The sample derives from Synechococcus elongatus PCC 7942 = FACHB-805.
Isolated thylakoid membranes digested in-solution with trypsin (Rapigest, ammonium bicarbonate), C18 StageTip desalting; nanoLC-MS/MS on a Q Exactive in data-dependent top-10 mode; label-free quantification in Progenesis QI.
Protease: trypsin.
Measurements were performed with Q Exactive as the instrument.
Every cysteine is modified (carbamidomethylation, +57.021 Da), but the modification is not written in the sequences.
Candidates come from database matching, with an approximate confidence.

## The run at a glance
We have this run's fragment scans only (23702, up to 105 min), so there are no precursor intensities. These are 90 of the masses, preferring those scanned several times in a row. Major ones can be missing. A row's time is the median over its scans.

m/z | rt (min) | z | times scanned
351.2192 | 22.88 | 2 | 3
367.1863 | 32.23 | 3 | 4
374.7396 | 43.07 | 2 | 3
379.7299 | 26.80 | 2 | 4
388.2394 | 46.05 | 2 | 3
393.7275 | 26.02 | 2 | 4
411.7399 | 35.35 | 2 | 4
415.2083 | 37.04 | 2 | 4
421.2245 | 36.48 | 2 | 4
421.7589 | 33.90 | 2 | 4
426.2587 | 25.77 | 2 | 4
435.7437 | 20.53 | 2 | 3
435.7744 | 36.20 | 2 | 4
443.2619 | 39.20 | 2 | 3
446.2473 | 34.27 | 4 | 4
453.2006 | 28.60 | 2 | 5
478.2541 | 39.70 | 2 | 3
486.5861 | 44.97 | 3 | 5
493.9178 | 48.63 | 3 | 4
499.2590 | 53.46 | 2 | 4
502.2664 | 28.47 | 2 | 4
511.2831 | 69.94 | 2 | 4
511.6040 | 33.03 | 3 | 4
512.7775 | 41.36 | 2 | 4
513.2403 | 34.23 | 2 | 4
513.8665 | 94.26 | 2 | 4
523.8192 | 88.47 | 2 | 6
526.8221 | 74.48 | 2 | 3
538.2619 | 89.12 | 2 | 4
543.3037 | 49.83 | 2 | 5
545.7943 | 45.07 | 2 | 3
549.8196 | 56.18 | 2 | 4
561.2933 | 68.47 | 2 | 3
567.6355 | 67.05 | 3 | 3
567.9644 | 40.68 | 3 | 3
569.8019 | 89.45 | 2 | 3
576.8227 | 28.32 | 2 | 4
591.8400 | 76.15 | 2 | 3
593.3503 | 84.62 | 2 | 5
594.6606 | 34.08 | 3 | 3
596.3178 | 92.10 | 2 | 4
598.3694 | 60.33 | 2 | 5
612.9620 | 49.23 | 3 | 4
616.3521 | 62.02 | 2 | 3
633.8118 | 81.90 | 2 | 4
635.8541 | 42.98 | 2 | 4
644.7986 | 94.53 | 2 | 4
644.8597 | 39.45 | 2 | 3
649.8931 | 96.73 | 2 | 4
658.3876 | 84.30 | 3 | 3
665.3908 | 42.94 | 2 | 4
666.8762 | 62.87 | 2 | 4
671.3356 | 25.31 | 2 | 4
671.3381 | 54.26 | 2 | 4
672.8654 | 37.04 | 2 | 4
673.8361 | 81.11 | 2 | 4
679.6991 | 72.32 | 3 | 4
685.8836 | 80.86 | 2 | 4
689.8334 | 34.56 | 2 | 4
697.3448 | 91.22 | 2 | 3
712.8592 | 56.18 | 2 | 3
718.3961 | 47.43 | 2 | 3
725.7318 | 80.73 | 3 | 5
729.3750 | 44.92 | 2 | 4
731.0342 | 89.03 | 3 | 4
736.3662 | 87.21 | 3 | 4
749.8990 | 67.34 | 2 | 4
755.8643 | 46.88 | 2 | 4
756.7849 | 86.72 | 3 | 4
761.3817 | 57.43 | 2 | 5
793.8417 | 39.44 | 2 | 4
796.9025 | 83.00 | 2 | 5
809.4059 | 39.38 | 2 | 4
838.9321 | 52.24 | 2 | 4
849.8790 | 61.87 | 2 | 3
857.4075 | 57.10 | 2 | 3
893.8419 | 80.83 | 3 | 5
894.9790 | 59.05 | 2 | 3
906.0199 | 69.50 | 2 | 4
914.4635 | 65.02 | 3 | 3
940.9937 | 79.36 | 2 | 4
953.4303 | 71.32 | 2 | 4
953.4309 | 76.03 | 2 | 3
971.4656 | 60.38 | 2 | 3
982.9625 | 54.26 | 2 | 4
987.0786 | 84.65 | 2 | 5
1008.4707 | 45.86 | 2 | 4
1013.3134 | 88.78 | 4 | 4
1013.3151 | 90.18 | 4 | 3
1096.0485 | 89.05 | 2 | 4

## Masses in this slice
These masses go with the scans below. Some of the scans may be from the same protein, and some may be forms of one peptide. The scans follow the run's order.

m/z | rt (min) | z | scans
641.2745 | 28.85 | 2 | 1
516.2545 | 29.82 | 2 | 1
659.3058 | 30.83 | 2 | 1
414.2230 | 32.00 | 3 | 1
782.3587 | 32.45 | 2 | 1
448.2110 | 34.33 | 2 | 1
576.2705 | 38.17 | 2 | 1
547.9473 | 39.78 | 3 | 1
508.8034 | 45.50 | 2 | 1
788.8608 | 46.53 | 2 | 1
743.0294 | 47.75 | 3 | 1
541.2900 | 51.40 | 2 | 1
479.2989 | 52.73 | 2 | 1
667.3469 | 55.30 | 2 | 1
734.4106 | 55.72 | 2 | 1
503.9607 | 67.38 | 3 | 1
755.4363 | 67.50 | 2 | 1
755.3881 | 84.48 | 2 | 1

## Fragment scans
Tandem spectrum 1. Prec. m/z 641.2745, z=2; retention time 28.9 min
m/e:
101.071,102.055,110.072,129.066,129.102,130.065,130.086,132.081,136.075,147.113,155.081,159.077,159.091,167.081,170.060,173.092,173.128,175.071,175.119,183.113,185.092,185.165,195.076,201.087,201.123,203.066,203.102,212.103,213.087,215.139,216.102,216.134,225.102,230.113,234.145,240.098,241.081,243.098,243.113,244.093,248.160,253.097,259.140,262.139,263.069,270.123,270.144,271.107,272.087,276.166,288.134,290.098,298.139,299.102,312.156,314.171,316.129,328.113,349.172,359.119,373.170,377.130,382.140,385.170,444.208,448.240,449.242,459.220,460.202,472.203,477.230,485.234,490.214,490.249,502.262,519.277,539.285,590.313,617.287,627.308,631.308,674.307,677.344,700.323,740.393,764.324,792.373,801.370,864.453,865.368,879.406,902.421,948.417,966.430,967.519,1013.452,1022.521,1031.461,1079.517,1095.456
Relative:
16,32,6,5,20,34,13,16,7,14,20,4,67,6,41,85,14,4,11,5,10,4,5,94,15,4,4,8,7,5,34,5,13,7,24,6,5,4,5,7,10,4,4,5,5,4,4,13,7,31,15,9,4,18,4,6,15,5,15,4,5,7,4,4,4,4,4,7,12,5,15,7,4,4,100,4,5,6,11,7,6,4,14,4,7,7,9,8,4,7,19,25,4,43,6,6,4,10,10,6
Match: WETTM[Oxidation]DPETR, 99%
Protein: DNA gyrase subunit B (SEB0035, Q8GIT7)
Identified fragments: E immonium 102.055, W immonium 159.091, y_1 175.119, y_2-NH3 259.140, y_2 276.166, a_2 288.134, b_2 316.129, y_4-NH3 485.234, y_4 502.262, y_5 617.287, y_6-CH4SO 700.323, y_6 764.324, y_7-CH4SO 801.370, y_7 865.368, y_8-CH4SO 902.421, y_8-H2O 948.417, y_9-CH4SO 1031.461, y_9 1095.456

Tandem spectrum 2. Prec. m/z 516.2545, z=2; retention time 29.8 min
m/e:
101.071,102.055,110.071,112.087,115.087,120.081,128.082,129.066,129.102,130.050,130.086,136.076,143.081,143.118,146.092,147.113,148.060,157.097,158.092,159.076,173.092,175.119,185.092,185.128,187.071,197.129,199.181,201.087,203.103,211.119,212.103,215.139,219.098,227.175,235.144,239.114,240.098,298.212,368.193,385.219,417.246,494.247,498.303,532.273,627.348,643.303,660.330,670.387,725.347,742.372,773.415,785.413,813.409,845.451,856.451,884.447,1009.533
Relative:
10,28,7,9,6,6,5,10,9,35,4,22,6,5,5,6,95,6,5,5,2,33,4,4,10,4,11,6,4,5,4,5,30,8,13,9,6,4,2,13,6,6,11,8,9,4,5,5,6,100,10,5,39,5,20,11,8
Match: RVEIEDAAE, 99%
Protein: DNA gyrase subunit B (SEB0035, Q8GIT7)
Identified fragments: E immonium 102.055, R-NH3 immonium 112.087, internal-AA-CO 115.087, y_1-H2O 130.050, internal-AA 143.081, y_1 148.060, internal-DA-CO 159.076, internal-DA 187.071, y_2-H2O 201.087, y_2 219.098, b_3-NH3 368.193, b_3 385.219, b_4 498.303, b_5 627.348, b_6-NH3 725.347, b_6 742.372, a_7 785.413, b_7 813.409, a_8 856.451, b_8 884.447

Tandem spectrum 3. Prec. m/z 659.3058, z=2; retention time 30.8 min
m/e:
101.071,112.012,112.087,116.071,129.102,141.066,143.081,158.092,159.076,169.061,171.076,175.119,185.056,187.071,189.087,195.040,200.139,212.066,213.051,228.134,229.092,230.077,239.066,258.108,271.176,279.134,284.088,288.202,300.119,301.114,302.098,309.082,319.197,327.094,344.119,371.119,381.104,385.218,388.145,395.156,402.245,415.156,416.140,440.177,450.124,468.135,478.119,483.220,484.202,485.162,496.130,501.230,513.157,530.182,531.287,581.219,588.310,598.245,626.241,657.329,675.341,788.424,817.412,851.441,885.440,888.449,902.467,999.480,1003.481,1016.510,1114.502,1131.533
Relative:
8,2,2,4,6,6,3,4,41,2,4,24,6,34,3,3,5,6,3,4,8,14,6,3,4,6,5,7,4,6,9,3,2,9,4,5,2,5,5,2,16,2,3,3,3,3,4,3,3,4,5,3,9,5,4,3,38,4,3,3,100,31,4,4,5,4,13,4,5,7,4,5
Match: DADNNLSGENIR, 99%
Protein: DNA gyrase subunit B (SEB0035, Q8GIT7)
Identified fragments: R-NH3 immonium 112.087, y_1-NH3 158.092, a_2 159.076, b_2-H2O 169.061, y_1 175.119, b_2 187.071, internal-NL-CO 200.139, internal-NL 228.134, internal-NN 229.092, internal-DN 230.077, y_2-NH3 271.176, b_3-H2O 284.088, y_2 288.202, internal-ADN 301.114, b_3 302.098, internal-DNN 344.119, y_3-NH3 385.218, a_4 388.145, y_3 402.245, internal-ADNN 415.156, b_4 416.140, b_5-NH3 513.157, b_5 530.182, y_4 531.287, y_5 588.310, b_6-NH3 626.241, y_6-H2O 657.329, y_6 675.341, y_7 788.424, y_8-NH3 885.440, y_8 902.467, y_9-NH3 999.480, y_9 1016.510, y_10-NH3 1114.502, y_10 1131.533

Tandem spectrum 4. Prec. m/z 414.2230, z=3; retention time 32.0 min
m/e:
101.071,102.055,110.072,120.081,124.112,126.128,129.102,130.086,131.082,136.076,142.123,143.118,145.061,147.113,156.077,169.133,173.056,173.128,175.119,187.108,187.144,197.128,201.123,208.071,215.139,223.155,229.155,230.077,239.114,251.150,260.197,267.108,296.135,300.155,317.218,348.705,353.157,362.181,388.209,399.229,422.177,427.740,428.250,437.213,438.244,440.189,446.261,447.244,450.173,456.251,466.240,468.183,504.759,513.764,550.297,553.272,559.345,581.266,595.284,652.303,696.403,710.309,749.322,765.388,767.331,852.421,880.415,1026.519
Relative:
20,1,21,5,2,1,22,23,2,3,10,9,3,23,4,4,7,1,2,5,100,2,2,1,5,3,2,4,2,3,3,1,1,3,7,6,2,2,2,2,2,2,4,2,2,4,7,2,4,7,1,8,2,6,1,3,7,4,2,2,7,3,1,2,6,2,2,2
Match: TIDGGTHIEGLK, 99%
Protein: DNA gyrase subunit B (SEB0035, Q8GIT7)
Identified fragments: E immonium 102.055, H immonium 110.072, y_1-H2O 129.102, y_1-NH3 130.086, internal-DG-CO 145.061, y_1 147.113, internal-DG 173.056, a_2 187.144, b_2-H2O 197.128, b_2 215.139, internal-HI-CO 223.155, internal-DGG 230.077, internal-TH 239.114, internal-HI 251.150, y_2 260.197, internal-GTH 296.135, internal-IEG 300.155, y_3 317.218, y_6(2+) 348.705, internal-GGTH 353.157, y_7(2+) 399.229, y_8(2+) 427.740, y_4-H2O 428.250, internal-HIEG 437.213, y_4 446.261, y_9-H2O(2+) 447.244, y_9(2+) 456.251, y_10-H2O(2+) 504.759, y_10(2+) 513.764, y_5 559.345, y_6 696.403, y_10 1026.519

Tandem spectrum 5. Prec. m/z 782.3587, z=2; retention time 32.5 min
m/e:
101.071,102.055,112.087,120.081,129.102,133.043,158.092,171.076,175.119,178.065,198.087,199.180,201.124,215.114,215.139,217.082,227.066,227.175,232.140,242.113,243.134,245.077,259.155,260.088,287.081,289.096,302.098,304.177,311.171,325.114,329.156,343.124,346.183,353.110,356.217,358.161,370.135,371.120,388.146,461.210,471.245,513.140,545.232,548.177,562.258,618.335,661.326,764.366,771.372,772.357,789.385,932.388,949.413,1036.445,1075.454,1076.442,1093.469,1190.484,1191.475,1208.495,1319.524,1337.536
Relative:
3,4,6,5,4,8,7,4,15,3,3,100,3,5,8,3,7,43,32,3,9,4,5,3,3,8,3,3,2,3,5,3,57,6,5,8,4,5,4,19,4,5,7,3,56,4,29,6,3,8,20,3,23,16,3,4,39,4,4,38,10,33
Match: LLEDGSCQVTDNGR, 99%
Protein: DNA gyrase subunit B (SEB0035, Q8GIT7)
Identified fragments: Q immonium 101.071, E immonium 102.055, R-NH3 immonium 112.087, C(cam) immonium 133.043, y_1-NH3 158.092, y_1 175.119, a_2 199.180, internal-VT 201.124, y_2-NH3 215.114, internal-LE-CO 215.139, internal-TD 217.082, internal-ED-H2O 227.066, b_2 227.175, y_2 232.140, internal-LE 243.134, internal-ED 245.077, internal-DGS 260.088, internal-CQ 289.096, internal-EDG 302.098, y_3-NH3 329.156, y_3 346.183, b_3 356.217, internal-LED 358.161, internal-TDNG 388.146, y_4 461.210, b_4 471.245, y_5-NH3 545.232, y_5 562.258, y_6 661.326, y_7-H2O 771.372, y_7-NH3 772.357, y_7 789.385, y_8-NH3 932.388, y_8 949.413, y_9 1036.445, y_10-H2O 1075.454, y_10-NH3 1076.442, y_10 1093.469, y_11-H2O 1190.484, y_11-NH3 1191.475, y_11 1208.495, y_12-H2O 1319.524, y_12 1337.536

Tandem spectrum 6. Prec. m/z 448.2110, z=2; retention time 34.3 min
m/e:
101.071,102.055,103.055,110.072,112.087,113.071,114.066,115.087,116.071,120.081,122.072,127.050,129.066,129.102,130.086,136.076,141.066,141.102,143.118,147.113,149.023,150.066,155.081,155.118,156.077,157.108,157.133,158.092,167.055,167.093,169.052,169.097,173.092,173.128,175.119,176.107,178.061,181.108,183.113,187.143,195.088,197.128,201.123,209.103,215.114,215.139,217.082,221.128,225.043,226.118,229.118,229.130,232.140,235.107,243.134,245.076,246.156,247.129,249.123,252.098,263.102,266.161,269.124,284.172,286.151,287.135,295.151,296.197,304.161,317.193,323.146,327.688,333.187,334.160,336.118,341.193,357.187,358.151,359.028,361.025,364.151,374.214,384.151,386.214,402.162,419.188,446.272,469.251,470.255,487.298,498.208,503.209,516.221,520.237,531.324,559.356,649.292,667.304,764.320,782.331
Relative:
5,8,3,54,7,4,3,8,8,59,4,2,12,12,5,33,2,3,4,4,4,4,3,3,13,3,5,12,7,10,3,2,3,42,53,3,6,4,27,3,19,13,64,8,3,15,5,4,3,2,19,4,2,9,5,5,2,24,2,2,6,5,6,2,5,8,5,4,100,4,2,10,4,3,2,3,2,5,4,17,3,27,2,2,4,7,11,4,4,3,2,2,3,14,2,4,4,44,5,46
Match: IDFTDER, 99%
Protein: DNA gyrase subunit B (SEB0035, Q8GIT7)
Identified fragments: E immonium 102.055, R-NH3 immonium 112.087, F immonium 120.081, y_1-H2O 157.108, y_1-NH3 158.092, y_1 175.119, a_2 201.123, internal-TD 217.082, internal-FT-CO 221.128, b_2 229.118, internal-DF-CO 235.107, internal-DE 245.076, internal-FT 249.123, internal-DF 263.102, y_2-H2O 286.151, y_2-NH3 287.135, y_2 304.161, internal-DFT 364.151, y_3-NH3 402.162, y_3 419.188, y_4-NH3 503.209, y_4 520.237, y_5-H2O 649.292, y_5 667.304, y_6-H2O 764.320, y_6 782.331

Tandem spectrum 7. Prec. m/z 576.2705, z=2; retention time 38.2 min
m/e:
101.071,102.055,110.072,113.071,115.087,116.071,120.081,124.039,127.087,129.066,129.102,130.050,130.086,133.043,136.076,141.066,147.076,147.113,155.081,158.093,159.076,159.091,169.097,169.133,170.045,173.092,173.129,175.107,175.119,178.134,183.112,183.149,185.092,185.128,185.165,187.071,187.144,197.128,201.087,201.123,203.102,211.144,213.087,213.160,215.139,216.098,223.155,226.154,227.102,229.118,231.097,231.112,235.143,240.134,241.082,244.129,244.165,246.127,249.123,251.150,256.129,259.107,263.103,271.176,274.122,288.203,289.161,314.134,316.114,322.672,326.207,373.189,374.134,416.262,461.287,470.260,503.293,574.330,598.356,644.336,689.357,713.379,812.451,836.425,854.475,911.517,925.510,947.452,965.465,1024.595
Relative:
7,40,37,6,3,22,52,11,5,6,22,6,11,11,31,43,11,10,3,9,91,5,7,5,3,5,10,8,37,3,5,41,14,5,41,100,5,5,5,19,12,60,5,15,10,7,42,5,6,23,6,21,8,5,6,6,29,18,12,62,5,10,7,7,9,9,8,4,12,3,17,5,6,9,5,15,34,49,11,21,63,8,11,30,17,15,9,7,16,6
Match: GEEFDASQLR, 99%
Protein: DNA gyrase subunit B (SEB0035, Q8GIT7)
Identified fragments: Q immonium 101.071, E immonium 102.055, F immonium 120.081, y_1-NH3 158.093, a_2 159.076, y_1 175.119, b_2 187.071, y_2-NH3 271.176, y_2 288.203, b_3 316.114, y_3 416.262, y_4 503.293, y_5 574.330, y_6 689.357, y_7 836.425, y_8-H2O 947.452, y_8 965.465

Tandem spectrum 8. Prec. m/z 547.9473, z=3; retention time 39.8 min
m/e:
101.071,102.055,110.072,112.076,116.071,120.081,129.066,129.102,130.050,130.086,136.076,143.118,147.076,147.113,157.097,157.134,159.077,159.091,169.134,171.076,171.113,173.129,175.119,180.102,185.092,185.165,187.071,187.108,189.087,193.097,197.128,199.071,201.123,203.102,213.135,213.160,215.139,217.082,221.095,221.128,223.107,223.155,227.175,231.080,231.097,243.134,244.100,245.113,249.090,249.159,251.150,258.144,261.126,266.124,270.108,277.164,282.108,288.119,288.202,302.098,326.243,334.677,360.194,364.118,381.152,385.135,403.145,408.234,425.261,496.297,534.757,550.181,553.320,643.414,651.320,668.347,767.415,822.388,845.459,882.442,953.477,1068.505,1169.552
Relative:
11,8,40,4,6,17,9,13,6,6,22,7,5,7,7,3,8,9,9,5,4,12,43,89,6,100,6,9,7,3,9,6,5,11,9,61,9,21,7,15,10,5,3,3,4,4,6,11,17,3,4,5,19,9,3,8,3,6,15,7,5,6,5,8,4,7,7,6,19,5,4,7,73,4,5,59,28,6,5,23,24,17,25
Match: IVIM[Oxidation]TDADVDGAHIR, 99%
Protein: DNA gyrase subunit B (SEB0035, Q8GIT7)
Identified fragments: internal-GA-CO 101.071, H immonium 110.072, internal-GA 129.066, internal-DA-CO 159.077, y_1 175.119, a_2 185.165, internal-DA 187.071, internal-TD-CO 189.087, internal-TD-H2O 199.071, y_3(2+) 213.135, b_2 213.160, internal-TD 217.082, internal-M[Oxidation]T-CO 221.095, internal-HI-CO 223.155, internal-M[Oxidation]T-H2O 231.080, internal-M[Oxidation]T 249.090, internal-HI 251.150, internal-IM[Oxidation] 261.126, internal-GAH 266.124, internal-TDA-H2O 270.108, y_5(2+) 277.164, internal-TDA 288.119, y_2 288.202, internal-DAD 302.098, b_3 326.243, y_6(2+) 334.677, internal-VIM[Oxidation] 360.194, internal-M[Oxidation]TD 364.118, internal-DGAH 381.152, internal-TDAD 403.145, y_3-NH3 408.234, y_3 425.261, y_4 496.297, y_10(2+) 534.757, y_5 553.320, y_6-NH3 651.320, y_6 668.347, y_7 767.415, y_8 882.442, y_9 953.477, y_10 1068.505, y_11 1169.552

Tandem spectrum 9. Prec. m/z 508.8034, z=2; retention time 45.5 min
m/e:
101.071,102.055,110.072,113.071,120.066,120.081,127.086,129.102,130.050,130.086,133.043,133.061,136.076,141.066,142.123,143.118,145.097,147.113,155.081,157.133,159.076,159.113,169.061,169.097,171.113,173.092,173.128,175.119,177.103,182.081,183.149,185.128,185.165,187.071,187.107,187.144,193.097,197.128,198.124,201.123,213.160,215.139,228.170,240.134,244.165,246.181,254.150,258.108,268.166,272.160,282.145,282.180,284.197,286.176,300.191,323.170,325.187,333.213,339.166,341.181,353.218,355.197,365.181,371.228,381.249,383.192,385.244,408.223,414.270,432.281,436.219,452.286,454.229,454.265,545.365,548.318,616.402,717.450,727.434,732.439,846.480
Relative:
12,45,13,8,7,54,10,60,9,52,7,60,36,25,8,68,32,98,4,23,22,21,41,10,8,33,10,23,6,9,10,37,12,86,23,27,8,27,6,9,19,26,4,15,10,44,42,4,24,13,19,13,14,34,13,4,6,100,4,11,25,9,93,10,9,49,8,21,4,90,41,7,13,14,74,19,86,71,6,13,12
Match: EGLTAIVSVK, 99%
Protein: DNA gyrase subunit B (SEB0035, Q8GIT7)
Identified fragments: a_1 102.055, y_1-H2O 129.102, y_1-NH3 130.086, internal-GL-CO 143.118, internal-TA-CO 145.097, y_1 147.113, internal-TA-H2O 155.081, internal-AI-CO 157.133, a_2 159.076, internal-VS-CO 159.113, b_2-H2O 169.061, internal-VS-H2O 169.097, internal-GL 171.113, internal-TA 173.092, internal-AI 185.128, internal-IV-CO 185.165, b_2 187.071, internal-VS 187.107, internal-LT-CO 187.144, internal-LT-H2O 197.128, internal-IV 213.160, internal-LT 215.139, y_2-H2O 228.170, y_2 246.181, internal-LTA-H2O 268.166, a_3 272.160, b_3-H2O 282.145, internal-AIV 284.197, internal-LTA 286.176, y_6-NH3(2+) 300.191, y_3 333.213, internal-AIVS 371.228, b_4-H2O 383.192, internal-TAIV 385.244, y_4-H2O 414.270, y_4 432.281, b_5-H2O 454.229, y_5 545.365, y_6 616.402, y_7 717.450

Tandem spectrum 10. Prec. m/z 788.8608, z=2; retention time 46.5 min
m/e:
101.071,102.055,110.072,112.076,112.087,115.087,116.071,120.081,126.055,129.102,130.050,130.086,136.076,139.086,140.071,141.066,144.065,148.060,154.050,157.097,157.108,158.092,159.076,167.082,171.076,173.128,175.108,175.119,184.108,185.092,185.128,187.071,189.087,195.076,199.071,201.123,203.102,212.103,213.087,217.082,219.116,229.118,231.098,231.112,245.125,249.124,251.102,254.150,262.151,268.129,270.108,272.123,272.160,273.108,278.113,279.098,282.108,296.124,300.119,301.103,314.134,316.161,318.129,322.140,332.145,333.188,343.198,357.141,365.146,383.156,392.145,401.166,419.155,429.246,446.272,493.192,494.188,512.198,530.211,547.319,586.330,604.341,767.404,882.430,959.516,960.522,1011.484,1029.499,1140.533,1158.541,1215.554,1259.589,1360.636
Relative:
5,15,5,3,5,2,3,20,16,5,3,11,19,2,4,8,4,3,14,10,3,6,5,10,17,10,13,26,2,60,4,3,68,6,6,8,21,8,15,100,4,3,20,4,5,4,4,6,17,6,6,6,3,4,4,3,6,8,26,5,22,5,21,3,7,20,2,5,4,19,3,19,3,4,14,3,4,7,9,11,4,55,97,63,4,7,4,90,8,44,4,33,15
Match: SETTEFDYGTLASR, 99%
Protein: DNA gyrase subunit B (SEB0035, Q8GIT7)
Identified fragments: E immonium 102.055, R-NH3 immonium 112.087, F immonium 120.081, Y immonium 136.076, internal-GT-H2O 141.066, y_1-H2O 157.108, y_1-NH3 158.092, internal-GT 159.076, internal-TT-CO 175.108, y_1 175.119, internal-TT-H2O 185.092, internal-LA 185.128, a_2 189.087, b_2-H2O 199.071, internal-TT 203.102, internal-ET-H2O 213.087, b_2 217.082, internal-ET 231.098, y_2-NH3 245.125, internal-DY-CO 251.102, internal-GTL-H2O 254.150, y_2 262.151, internal-GTL 272.160, internal-DY 279.098, b_3-H2O 300.119, internal-ETT-H2O 314.134, y_3-NH3 316.161, b_3 318.129, internal-YGT 322.140, internal-ETT 332.145, y_3 333.188, internal-GTLA 343.198, internal-EFD 392.145, b_4-H2O 401.166, y_4-NH3 429.246, y_4 446.272, internal-TEFD 493.192, b_5-H2O 530.211, y_5 547.319, y_6-H2O 586.330, y_6 604.341, y_7 767.404, y_8 882.430, y_9-H2O 1011.484, y_9 1029.499, y_10-H2O 1140.533, y_10 1158.541, y_11 1259.589, y_12 1360.636

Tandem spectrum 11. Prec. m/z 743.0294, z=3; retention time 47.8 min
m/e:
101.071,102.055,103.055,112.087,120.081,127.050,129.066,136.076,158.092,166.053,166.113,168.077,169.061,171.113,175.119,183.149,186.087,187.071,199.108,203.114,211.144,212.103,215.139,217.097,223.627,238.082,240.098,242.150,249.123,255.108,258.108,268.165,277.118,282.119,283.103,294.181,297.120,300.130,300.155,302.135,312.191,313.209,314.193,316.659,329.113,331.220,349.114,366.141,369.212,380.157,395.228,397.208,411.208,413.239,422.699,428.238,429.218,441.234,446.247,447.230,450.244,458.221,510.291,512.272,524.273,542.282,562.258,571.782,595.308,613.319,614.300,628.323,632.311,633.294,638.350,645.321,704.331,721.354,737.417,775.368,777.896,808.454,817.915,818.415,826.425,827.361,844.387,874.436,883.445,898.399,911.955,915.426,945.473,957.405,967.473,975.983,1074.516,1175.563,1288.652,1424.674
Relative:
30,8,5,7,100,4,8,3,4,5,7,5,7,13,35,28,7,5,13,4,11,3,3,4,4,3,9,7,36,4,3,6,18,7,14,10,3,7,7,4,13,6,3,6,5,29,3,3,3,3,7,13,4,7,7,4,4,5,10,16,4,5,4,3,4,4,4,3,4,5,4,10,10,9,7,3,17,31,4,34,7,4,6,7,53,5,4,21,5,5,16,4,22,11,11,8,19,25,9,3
Match: FEQGNPIGELQVAPDADDRR, 99%
Protein: DNA gyrase subunit B (SEB0035, Q8GIT7)
Identified fragments: Q immonium 101.071, E immonium 102.055, R-NH3 immonium 112.087, F immonium 120.081, y_1-NH3 158.092, y_2(2+) 166.113, internal-GE-H2O 169.061, internal-IG 171.113, y_1 175.119, internal-PI-CO 183.149, internal-QG 186.087, internal-GE 187.071, internal-PI 211.144, internal-NP 212.103, y_3(2+) 223.627, internal-EQ-H2O 240.098, internal-LQ 242.150, a_2 249.123, internal-EQ 258.108, internal-PIG 268.165, b_2 277.118, internal-QGN 300.130, internal-IGE 300.155, y_2-H2O 313.209, y_2-NH3 314.193, y_5(2+) 316.659, y_2 331.220, internal-PIGE 397.208, y_7(2+) 422.699, y_3-H2O 428.238, y_3-NH3 429.218, y_3 446.247, y_8(2+) 458.221, internal-PIGEL 510.291, y_10(2+) 571.782, y_5-H2O 614.300, y_11(2+) 628.323, y_5 632.311, internal-PIGELQ 638.350, y_13(2+) 721.354, y_14(2+) 777.896, y_15-NH3(2+) 817.915, y_15-NH3(2+) M+1 818.415, y_15(2+) 826.425, y_7-NH3 827.361, y_7 844.387, y_16-H2O(2+) 874.436, y_16(2+) 883.445, y_8-NH3 898.399, y_17(2+) 911.955, y_8 915.426, y_18-NH3(2+) 967.473, y_18(2+) 975.983, y_13-NH3 1424.674
Apparently also in the isolation window: TPLTEAVAAADSQGR (2+, m/z 743.88): b_2 199.108, b_3 312.191, b_4 413.239, y_4 447.230, b_5 542.282, y_5 562.258, b_6 613.319, y_6 633.294, y_7 704.331, y_8 775.368, y_10 945.473, y_11 1074.516, y_12 1175.563, y_13 1288.652

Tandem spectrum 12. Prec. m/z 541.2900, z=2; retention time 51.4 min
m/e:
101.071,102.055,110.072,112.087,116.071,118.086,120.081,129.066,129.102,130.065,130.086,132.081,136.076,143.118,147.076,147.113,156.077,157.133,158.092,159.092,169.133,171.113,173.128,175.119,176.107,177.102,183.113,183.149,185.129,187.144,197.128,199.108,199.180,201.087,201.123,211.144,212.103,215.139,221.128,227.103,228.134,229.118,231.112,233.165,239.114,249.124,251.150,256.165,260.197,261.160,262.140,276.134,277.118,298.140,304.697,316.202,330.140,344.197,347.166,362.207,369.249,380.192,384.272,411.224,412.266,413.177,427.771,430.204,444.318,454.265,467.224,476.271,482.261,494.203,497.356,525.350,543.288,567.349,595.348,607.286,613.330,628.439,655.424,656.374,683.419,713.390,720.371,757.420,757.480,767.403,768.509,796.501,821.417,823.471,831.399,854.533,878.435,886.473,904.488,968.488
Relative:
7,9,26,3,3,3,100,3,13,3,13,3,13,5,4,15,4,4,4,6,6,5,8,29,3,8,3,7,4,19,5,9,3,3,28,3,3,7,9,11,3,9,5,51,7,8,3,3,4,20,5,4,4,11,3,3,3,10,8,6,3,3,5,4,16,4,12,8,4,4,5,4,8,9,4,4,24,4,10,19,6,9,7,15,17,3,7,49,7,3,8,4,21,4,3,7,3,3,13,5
Match: IFTILM[Oxidation]GDR, 99%
Protein: DNA gyrase subunit B (SEB0035, Q8GIT7)
Identified fragments: R-NH3 immonium 112.087, F immonium 120.081, y_1-NH3 158.092, y_1 175.119, a_2 233.165, b_2 261.160, y_3-NH3 330.140, b_3-H2O 344.197, y_3 347.166, b_3 362.207, y_4-CH4SO 430.204, y_4 494.203, y_5-CH4SO 543.288, y_5 607.286, y_6-CH4SO 656.374, y_6 720.371, y_7-CH4SO 757.420, y_7 821.417, y_8-CH4SO 904.488, y_8 968.488

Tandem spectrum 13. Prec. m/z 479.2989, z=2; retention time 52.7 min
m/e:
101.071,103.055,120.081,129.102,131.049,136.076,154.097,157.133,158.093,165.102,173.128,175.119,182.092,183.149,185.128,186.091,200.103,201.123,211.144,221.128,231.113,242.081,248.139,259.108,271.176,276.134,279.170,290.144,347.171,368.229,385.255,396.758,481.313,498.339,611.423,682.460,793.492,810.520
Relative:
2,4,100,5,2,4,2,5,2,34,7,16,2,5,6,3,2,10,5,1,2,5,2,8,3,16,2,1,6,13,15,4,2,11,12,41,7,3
Match: FQAILPLR, 99%
Protein: DNA gyrase subunit B (SEB0035, Q8GIT7)
Identified fragments: Q immonium 101.071, F immonium 120.081, internal-AI-CO 157.133, y_1-NH3 158.093, y_1 175.119, internal-LP-CO 183.149, internal-AI 185.128, internal-QA 200.103, internal-LP 211.144, a_2 248.139, b_2-NH3 259.108, y_2-NH3 271.176, b_2 276.134, b_3 347.171, y_3-NH3 368.229, y_3 385.255, y_4-NH3 481.313, y_4 498.339, y_5 611.423, y_6 682.460, y_7-NH3 793.492, y_7 810.520

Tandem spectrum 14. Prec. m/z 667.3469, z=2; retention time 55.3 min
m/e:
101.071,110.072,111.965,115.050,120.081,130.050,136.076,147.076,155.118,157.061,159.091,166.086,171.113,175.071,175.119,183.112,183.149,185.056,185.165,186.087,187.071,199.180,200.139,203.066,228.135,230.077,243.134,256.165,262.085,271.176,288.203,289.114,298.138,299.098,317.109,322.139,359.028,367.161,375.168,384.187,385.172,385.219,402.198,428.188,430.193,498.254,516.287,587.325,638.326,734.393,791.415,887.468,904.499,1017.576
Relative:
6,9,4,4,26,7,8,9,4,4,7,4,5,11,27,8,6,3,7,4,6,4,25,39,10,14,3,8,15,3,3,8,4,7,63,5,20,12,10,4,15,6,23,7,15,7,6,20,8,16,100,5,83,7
Match: SDNILGFANNIR, 99%
Protein: DNA gyrase subunit B (SEB0035, Q8GIT7)
Identified fragments: F immonium 120.081, internal-LG 171.113, a_2 175.071, y_1 175.119, b_2-H2O 185.056, internal-AN 186.087, internal-NI-CO 200.139, b_2 203.066, internal-NI 228.135, internal-DN 230.077, y_2-NH3 271.176, y_2 288.203, a_3 289.114, b_3-H2O 299.098, b_3 317.109, y_3-NH3 385.219, a_4 402.198, b_4 430.193, y_4 516.287, y_5 587.325, y_6 734.393, y_7 791.415, y_8-NH3 887.468, y_8 904.499, y_9 1017.576

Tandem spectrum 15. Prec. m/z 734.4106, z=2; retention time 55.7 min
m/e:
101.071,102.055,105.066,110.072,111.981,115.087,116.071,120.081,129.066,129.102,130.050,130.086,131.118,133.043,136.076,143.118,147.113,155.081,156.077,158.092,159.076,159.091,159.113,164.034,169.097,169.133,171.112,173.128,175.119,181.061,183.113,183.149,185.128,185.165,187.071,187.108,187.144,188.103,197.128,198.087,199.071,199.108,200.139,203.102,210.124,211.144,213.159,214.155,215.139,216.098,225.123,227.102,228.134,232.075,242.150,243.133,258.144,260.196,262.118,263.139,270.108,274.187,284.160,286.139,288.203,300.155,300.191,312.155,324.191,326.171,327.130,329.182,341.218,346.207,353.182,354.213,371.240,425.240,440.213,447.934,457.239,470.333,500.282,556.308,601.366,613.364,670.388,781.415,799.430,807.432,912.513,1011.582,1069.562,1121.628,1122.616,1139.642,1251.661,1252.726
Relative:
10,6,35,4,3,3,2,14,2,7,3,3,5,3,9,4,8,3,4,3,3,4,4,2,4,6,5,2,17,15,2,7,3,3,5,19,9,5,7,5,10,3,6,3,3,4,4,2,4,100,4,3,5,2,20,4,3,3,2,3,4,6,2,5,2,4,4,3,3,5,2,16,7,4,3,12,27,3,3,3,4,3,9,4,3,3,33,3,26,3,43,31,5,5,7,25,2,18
Match: SQIQVLEGLEPVR, 99%
Protein: DNA gyrase subunit B (SEB0035, Q8GIT7)
Identified fragments: Q immonium 101.071, E immonium 102.055, internal-GL-CO 143.118, y_1-NH3 158.092, internal-EG-CO 159.076, internal-PV-CO 169.133, internal-GL 171.112, y_1 175.119, internal-VL-CO 185.165, internal-EG 187.071, a_2 188.103, internal-PV 197.128, b_2-H2O 198.087, b_2-NH3 199.071, internal-EP-CO 199.108, internal-QV-CO 200.139, internal-VL 213.159, internal-QI-CO 214.155, internal-LE-CO 215.139, b_2 216.098, internal-LE-H2O 225.123, internal-EP 227.102, internal-QV 228.134, internal-QI 242.150, internal-LE 243.133, y_2 274.187, internal-LEG 300.155, b_3-NH3 312.155, internal-EPV 326.171, b_3 329.182, internal-IQV 341.218, y_3-NH3 354.213, y_3 371.240, b_4-NH3 440.213, b_4 457.239, y_4 500.282, b_5 556.308, y_5 613.364, y_6 670.388, b_7-NH3 781.415, y_7 799.430, y_8 912.513, y_9 1011.582, y_10-H2O 1121.628, y_10-NH3 1122.616, y_10 1139.642, y_11 1252.726

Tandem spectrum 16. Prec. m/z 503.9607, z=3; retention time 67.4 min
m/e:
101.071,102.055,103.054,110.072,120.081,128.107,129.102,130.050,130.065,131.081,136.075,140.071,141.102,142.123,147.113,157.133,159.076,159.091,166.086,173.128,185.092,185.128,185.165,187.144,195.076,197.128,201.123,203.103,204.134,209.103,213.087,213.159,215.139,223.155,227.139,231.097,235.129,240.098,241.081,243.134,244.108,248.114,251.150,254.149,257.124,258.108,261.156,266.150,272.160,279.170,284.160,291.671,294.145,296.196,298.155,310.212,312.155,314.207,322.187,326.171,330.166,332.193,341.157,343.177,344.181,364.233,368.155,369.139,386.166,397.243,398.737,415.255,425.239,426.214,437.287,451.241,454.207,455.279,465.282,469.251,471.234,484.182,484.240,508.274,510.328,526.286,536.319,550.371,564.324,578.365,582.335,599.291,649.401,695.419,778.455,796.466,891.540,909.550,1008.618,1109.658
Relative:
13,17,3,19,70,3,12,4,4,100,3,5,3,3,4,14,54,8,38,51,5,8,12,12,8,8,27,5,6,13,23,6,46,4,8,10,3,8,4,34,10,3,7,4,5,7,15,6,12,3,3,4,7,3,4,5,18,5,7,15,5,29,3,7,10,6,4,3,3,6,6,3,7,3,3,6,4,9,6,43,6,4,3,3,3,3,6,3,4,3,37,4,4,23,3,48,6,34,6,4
Match: SALETVLTILHAGGK, 99%
Protein: DNA gyrase subunit B (SEB0035, Q8GIT7)
Identified fragments: E immonium 102.055, H immonium 110.072, y_1-H2O 129.102, y_3(2+) 131.081, y_1 147.113, b_2 159.076, y_2 204.134, y_5(2+) 235.129, b_3-H2O 254.149, y_3 261.156, b_3 272.160, y_6(2+) 291.671, internal-TVL-H2O 296.196, internal-ETV-H2O 312.155, internal-TVL 314.207, internal-LHA 322.187, internal-LET-H2O 326.171, internal-ETV 330.166, y_4 332.193, internal-LET 344.181, internal-ILH 364.233, y_8(2+) 398.737, internal-TVLT 415.255, y_9(2+) 455.279, internal-TILH 465.282, y_5 469.251, b_5-H2O 484.240, y_6 582.335, y_7 695.419, y_8-H2O 778.455, y_8 796.466, y_9-H2O 891.540, y_9 909.550, y_10 1008.618, y_11 1109.658

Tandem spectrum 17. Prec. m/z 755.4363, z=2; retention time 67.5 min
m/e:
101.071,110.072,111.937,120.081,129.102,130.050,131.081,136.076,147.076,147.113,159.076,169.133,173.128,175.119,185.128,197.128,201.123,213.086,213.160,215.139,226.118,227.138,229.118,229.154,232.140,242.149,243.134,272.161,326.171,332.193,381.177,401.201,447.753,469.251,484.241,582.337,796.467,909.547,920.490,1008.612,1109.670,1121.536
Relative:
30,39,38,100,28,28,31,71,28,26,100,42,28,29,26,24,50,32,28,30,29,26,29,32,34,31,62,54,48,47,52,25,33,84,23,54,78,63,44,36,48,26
Same neutral mass as scan 16, in a different charge state and at about the same time. Recurring here: scan 16's y_1, y_4, y_5, y_6, y_8, y_9, y_10 and y_11.
Match: SALETVLTILHAGGK, 99%
Protein: DNA gyrase subunit B (SEB0035, Q8GIT7)
Identified fragments: H immonium 110.072, y_1-H2O 129.102, a_2 131.081, y_1 147.113, b_2 159.076, internal-TV-CO 173.128, internal-AL 185.128, internal-LT-H2O 197.128, internal-TV 201.123, internal-VL 213.160, internal-LT 215.139, internal-LE 243.134, b_3 272.161, y_4 332.193, b_4 401.201, y_5 469.251, b_5-H2O 484.241, y_6 582.337, y_8 796.467, y_9 909.547, y_10 1008.612, y_11 1109.670

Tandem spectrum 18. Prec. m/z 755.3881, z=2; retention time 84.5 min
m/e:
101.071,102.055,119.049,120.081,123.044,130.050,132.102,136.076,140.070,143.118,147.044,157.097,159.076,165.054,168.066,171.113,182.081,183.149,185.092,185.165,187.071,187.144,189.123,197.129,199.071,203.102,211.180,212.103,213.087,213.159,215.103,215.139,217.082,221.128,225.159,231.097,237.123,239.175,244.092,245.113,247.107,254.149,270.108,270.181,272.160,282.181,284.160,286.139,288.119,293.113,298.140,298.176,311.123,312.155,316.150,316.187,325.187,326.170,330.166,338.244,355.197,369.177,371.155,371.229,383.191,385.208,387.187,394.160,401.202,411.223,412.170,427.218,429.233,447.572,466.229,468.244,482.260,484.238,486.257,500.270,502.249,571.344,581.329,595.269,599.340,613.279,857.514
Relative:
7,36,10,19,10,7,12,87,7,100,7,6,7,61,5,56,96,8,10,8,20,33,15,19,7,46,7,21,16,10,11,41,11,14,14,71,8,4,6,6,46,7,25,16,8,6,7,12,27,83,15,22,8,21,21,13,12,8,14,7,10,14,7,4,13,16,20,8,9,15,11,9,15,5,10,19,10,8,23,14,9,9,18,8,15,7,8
Match: GIVDTLVGETLTEY, 99%
Protein: DNA gyrase subunit B (SEB0035, Q8GIT7)
Identified fragments: E immonium 102.055, Y immonium 136.076, a_2 143.118, b_2 171.113, y_1 182.081, internal-GET-H2O 270.108, b_3 270.181, internal-VGE 286.139, internal-GET 288.119, y_2-H2O 293.113, internal-VDT-H2O 298.140, internal-TLT-H2O 298.176, y_2 311.123, internal-DTL-H2O 312.155, internal-VDT 316.150, internal-TLT 316.187, internal-DTL 330.166, internal-TLVG 371.229, b_4 385.208, internal-VGET 387.187, y_3-H2O 394.160, internal-GETL 401.202, y_3 412.170, internal-IVDT 429.233, b_5-H2O 468.244, b_5 486.257, a_6 571.344, b_6-H2O 581.329, b_6 599.340

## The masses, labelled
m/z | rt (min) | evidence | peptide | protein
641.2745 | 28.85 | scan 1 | WETTM[Oxidation]DPETR | DNA gyrase subunit B (Q8GIT7)
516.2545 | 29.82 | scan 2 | RVEIEDAAE | DNA gyrase subunit B (Q8GIT7)
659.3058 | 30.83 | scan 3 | DADNNLSGENIR | DNA gyrase subunit B (Q8GIT7)
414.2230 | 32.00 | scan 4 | TIDGGTHIEGLK | DNA gyrase subunit B (Q8GIT7)
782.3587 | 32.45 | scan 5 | LLEDGSCQVTDNGR | DNA gyrase subunit B (Q8GIT7)
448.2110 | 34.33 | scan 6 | IDFTDER | DNA gyrase subunit B (Q8GIT7)
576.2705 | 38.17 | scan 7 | GEEFDASQLR | DNA gyrase subunit B (Q8GIT7)
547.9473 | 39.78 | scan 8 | IVIM[Oxidation]TDADVDGAHIR | DNA gyrase subunit B (Q8GIT7)
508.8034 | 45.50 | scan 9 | EGLTAIVSVK | DNA gyrase subunit B (Q8GIT7)
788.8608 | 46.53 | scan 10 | SETTEFDYGTLASR | DNA gyrase subunit B (Q8GIT7)
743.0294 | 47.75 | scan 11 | FEQGNPIGELQVAPDADDRR | DNA gyrase subunit B (Q8GIT7)
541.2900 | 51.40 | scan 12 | IFTILM[Oxidation]GDR | DNA gyrase subunit B (Q8GIT7)
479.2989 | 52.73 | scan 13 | FQAILPLR | DNA gyrase subunit B (Q8GIT7)
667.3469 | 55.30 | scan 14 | SDNILGFANNIR | DNA gyrase subunit B (Q8GIT7)
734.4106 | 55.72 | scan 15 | SQIQVLEGLEPVR | DNA gyrase subunit B (Q8GIT7)
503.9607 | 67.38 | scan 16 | SALETVLTILHAGGK | DNA gyrase subunit B (Q8GIT7)
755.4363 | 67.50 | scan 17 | SALETVLTILHAGGK | DNA gyrase subunit B (Q8GIT7)
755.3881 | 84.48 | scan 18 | GIVDTLVGETLTEY | DNA gyrase subunit B (Q8GIT7)

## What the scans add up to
- Scans 1, 2, 3, 4, 5, 6, 7, 8, 9, 10, 11, 12, 13, 14, 15, 16, 17 and 18: 17 peptides of DNA gyrase subunit B (SEB0035, Q8GIT7). These scans cover residues 8-20, 62-75, 88-102, 144-163, 177-190, 203-209, 271-294, 313-334, 355-368, 448-455, 488-497, 501-515, 590-599, 603-611 and 615-623 of its 645 residues.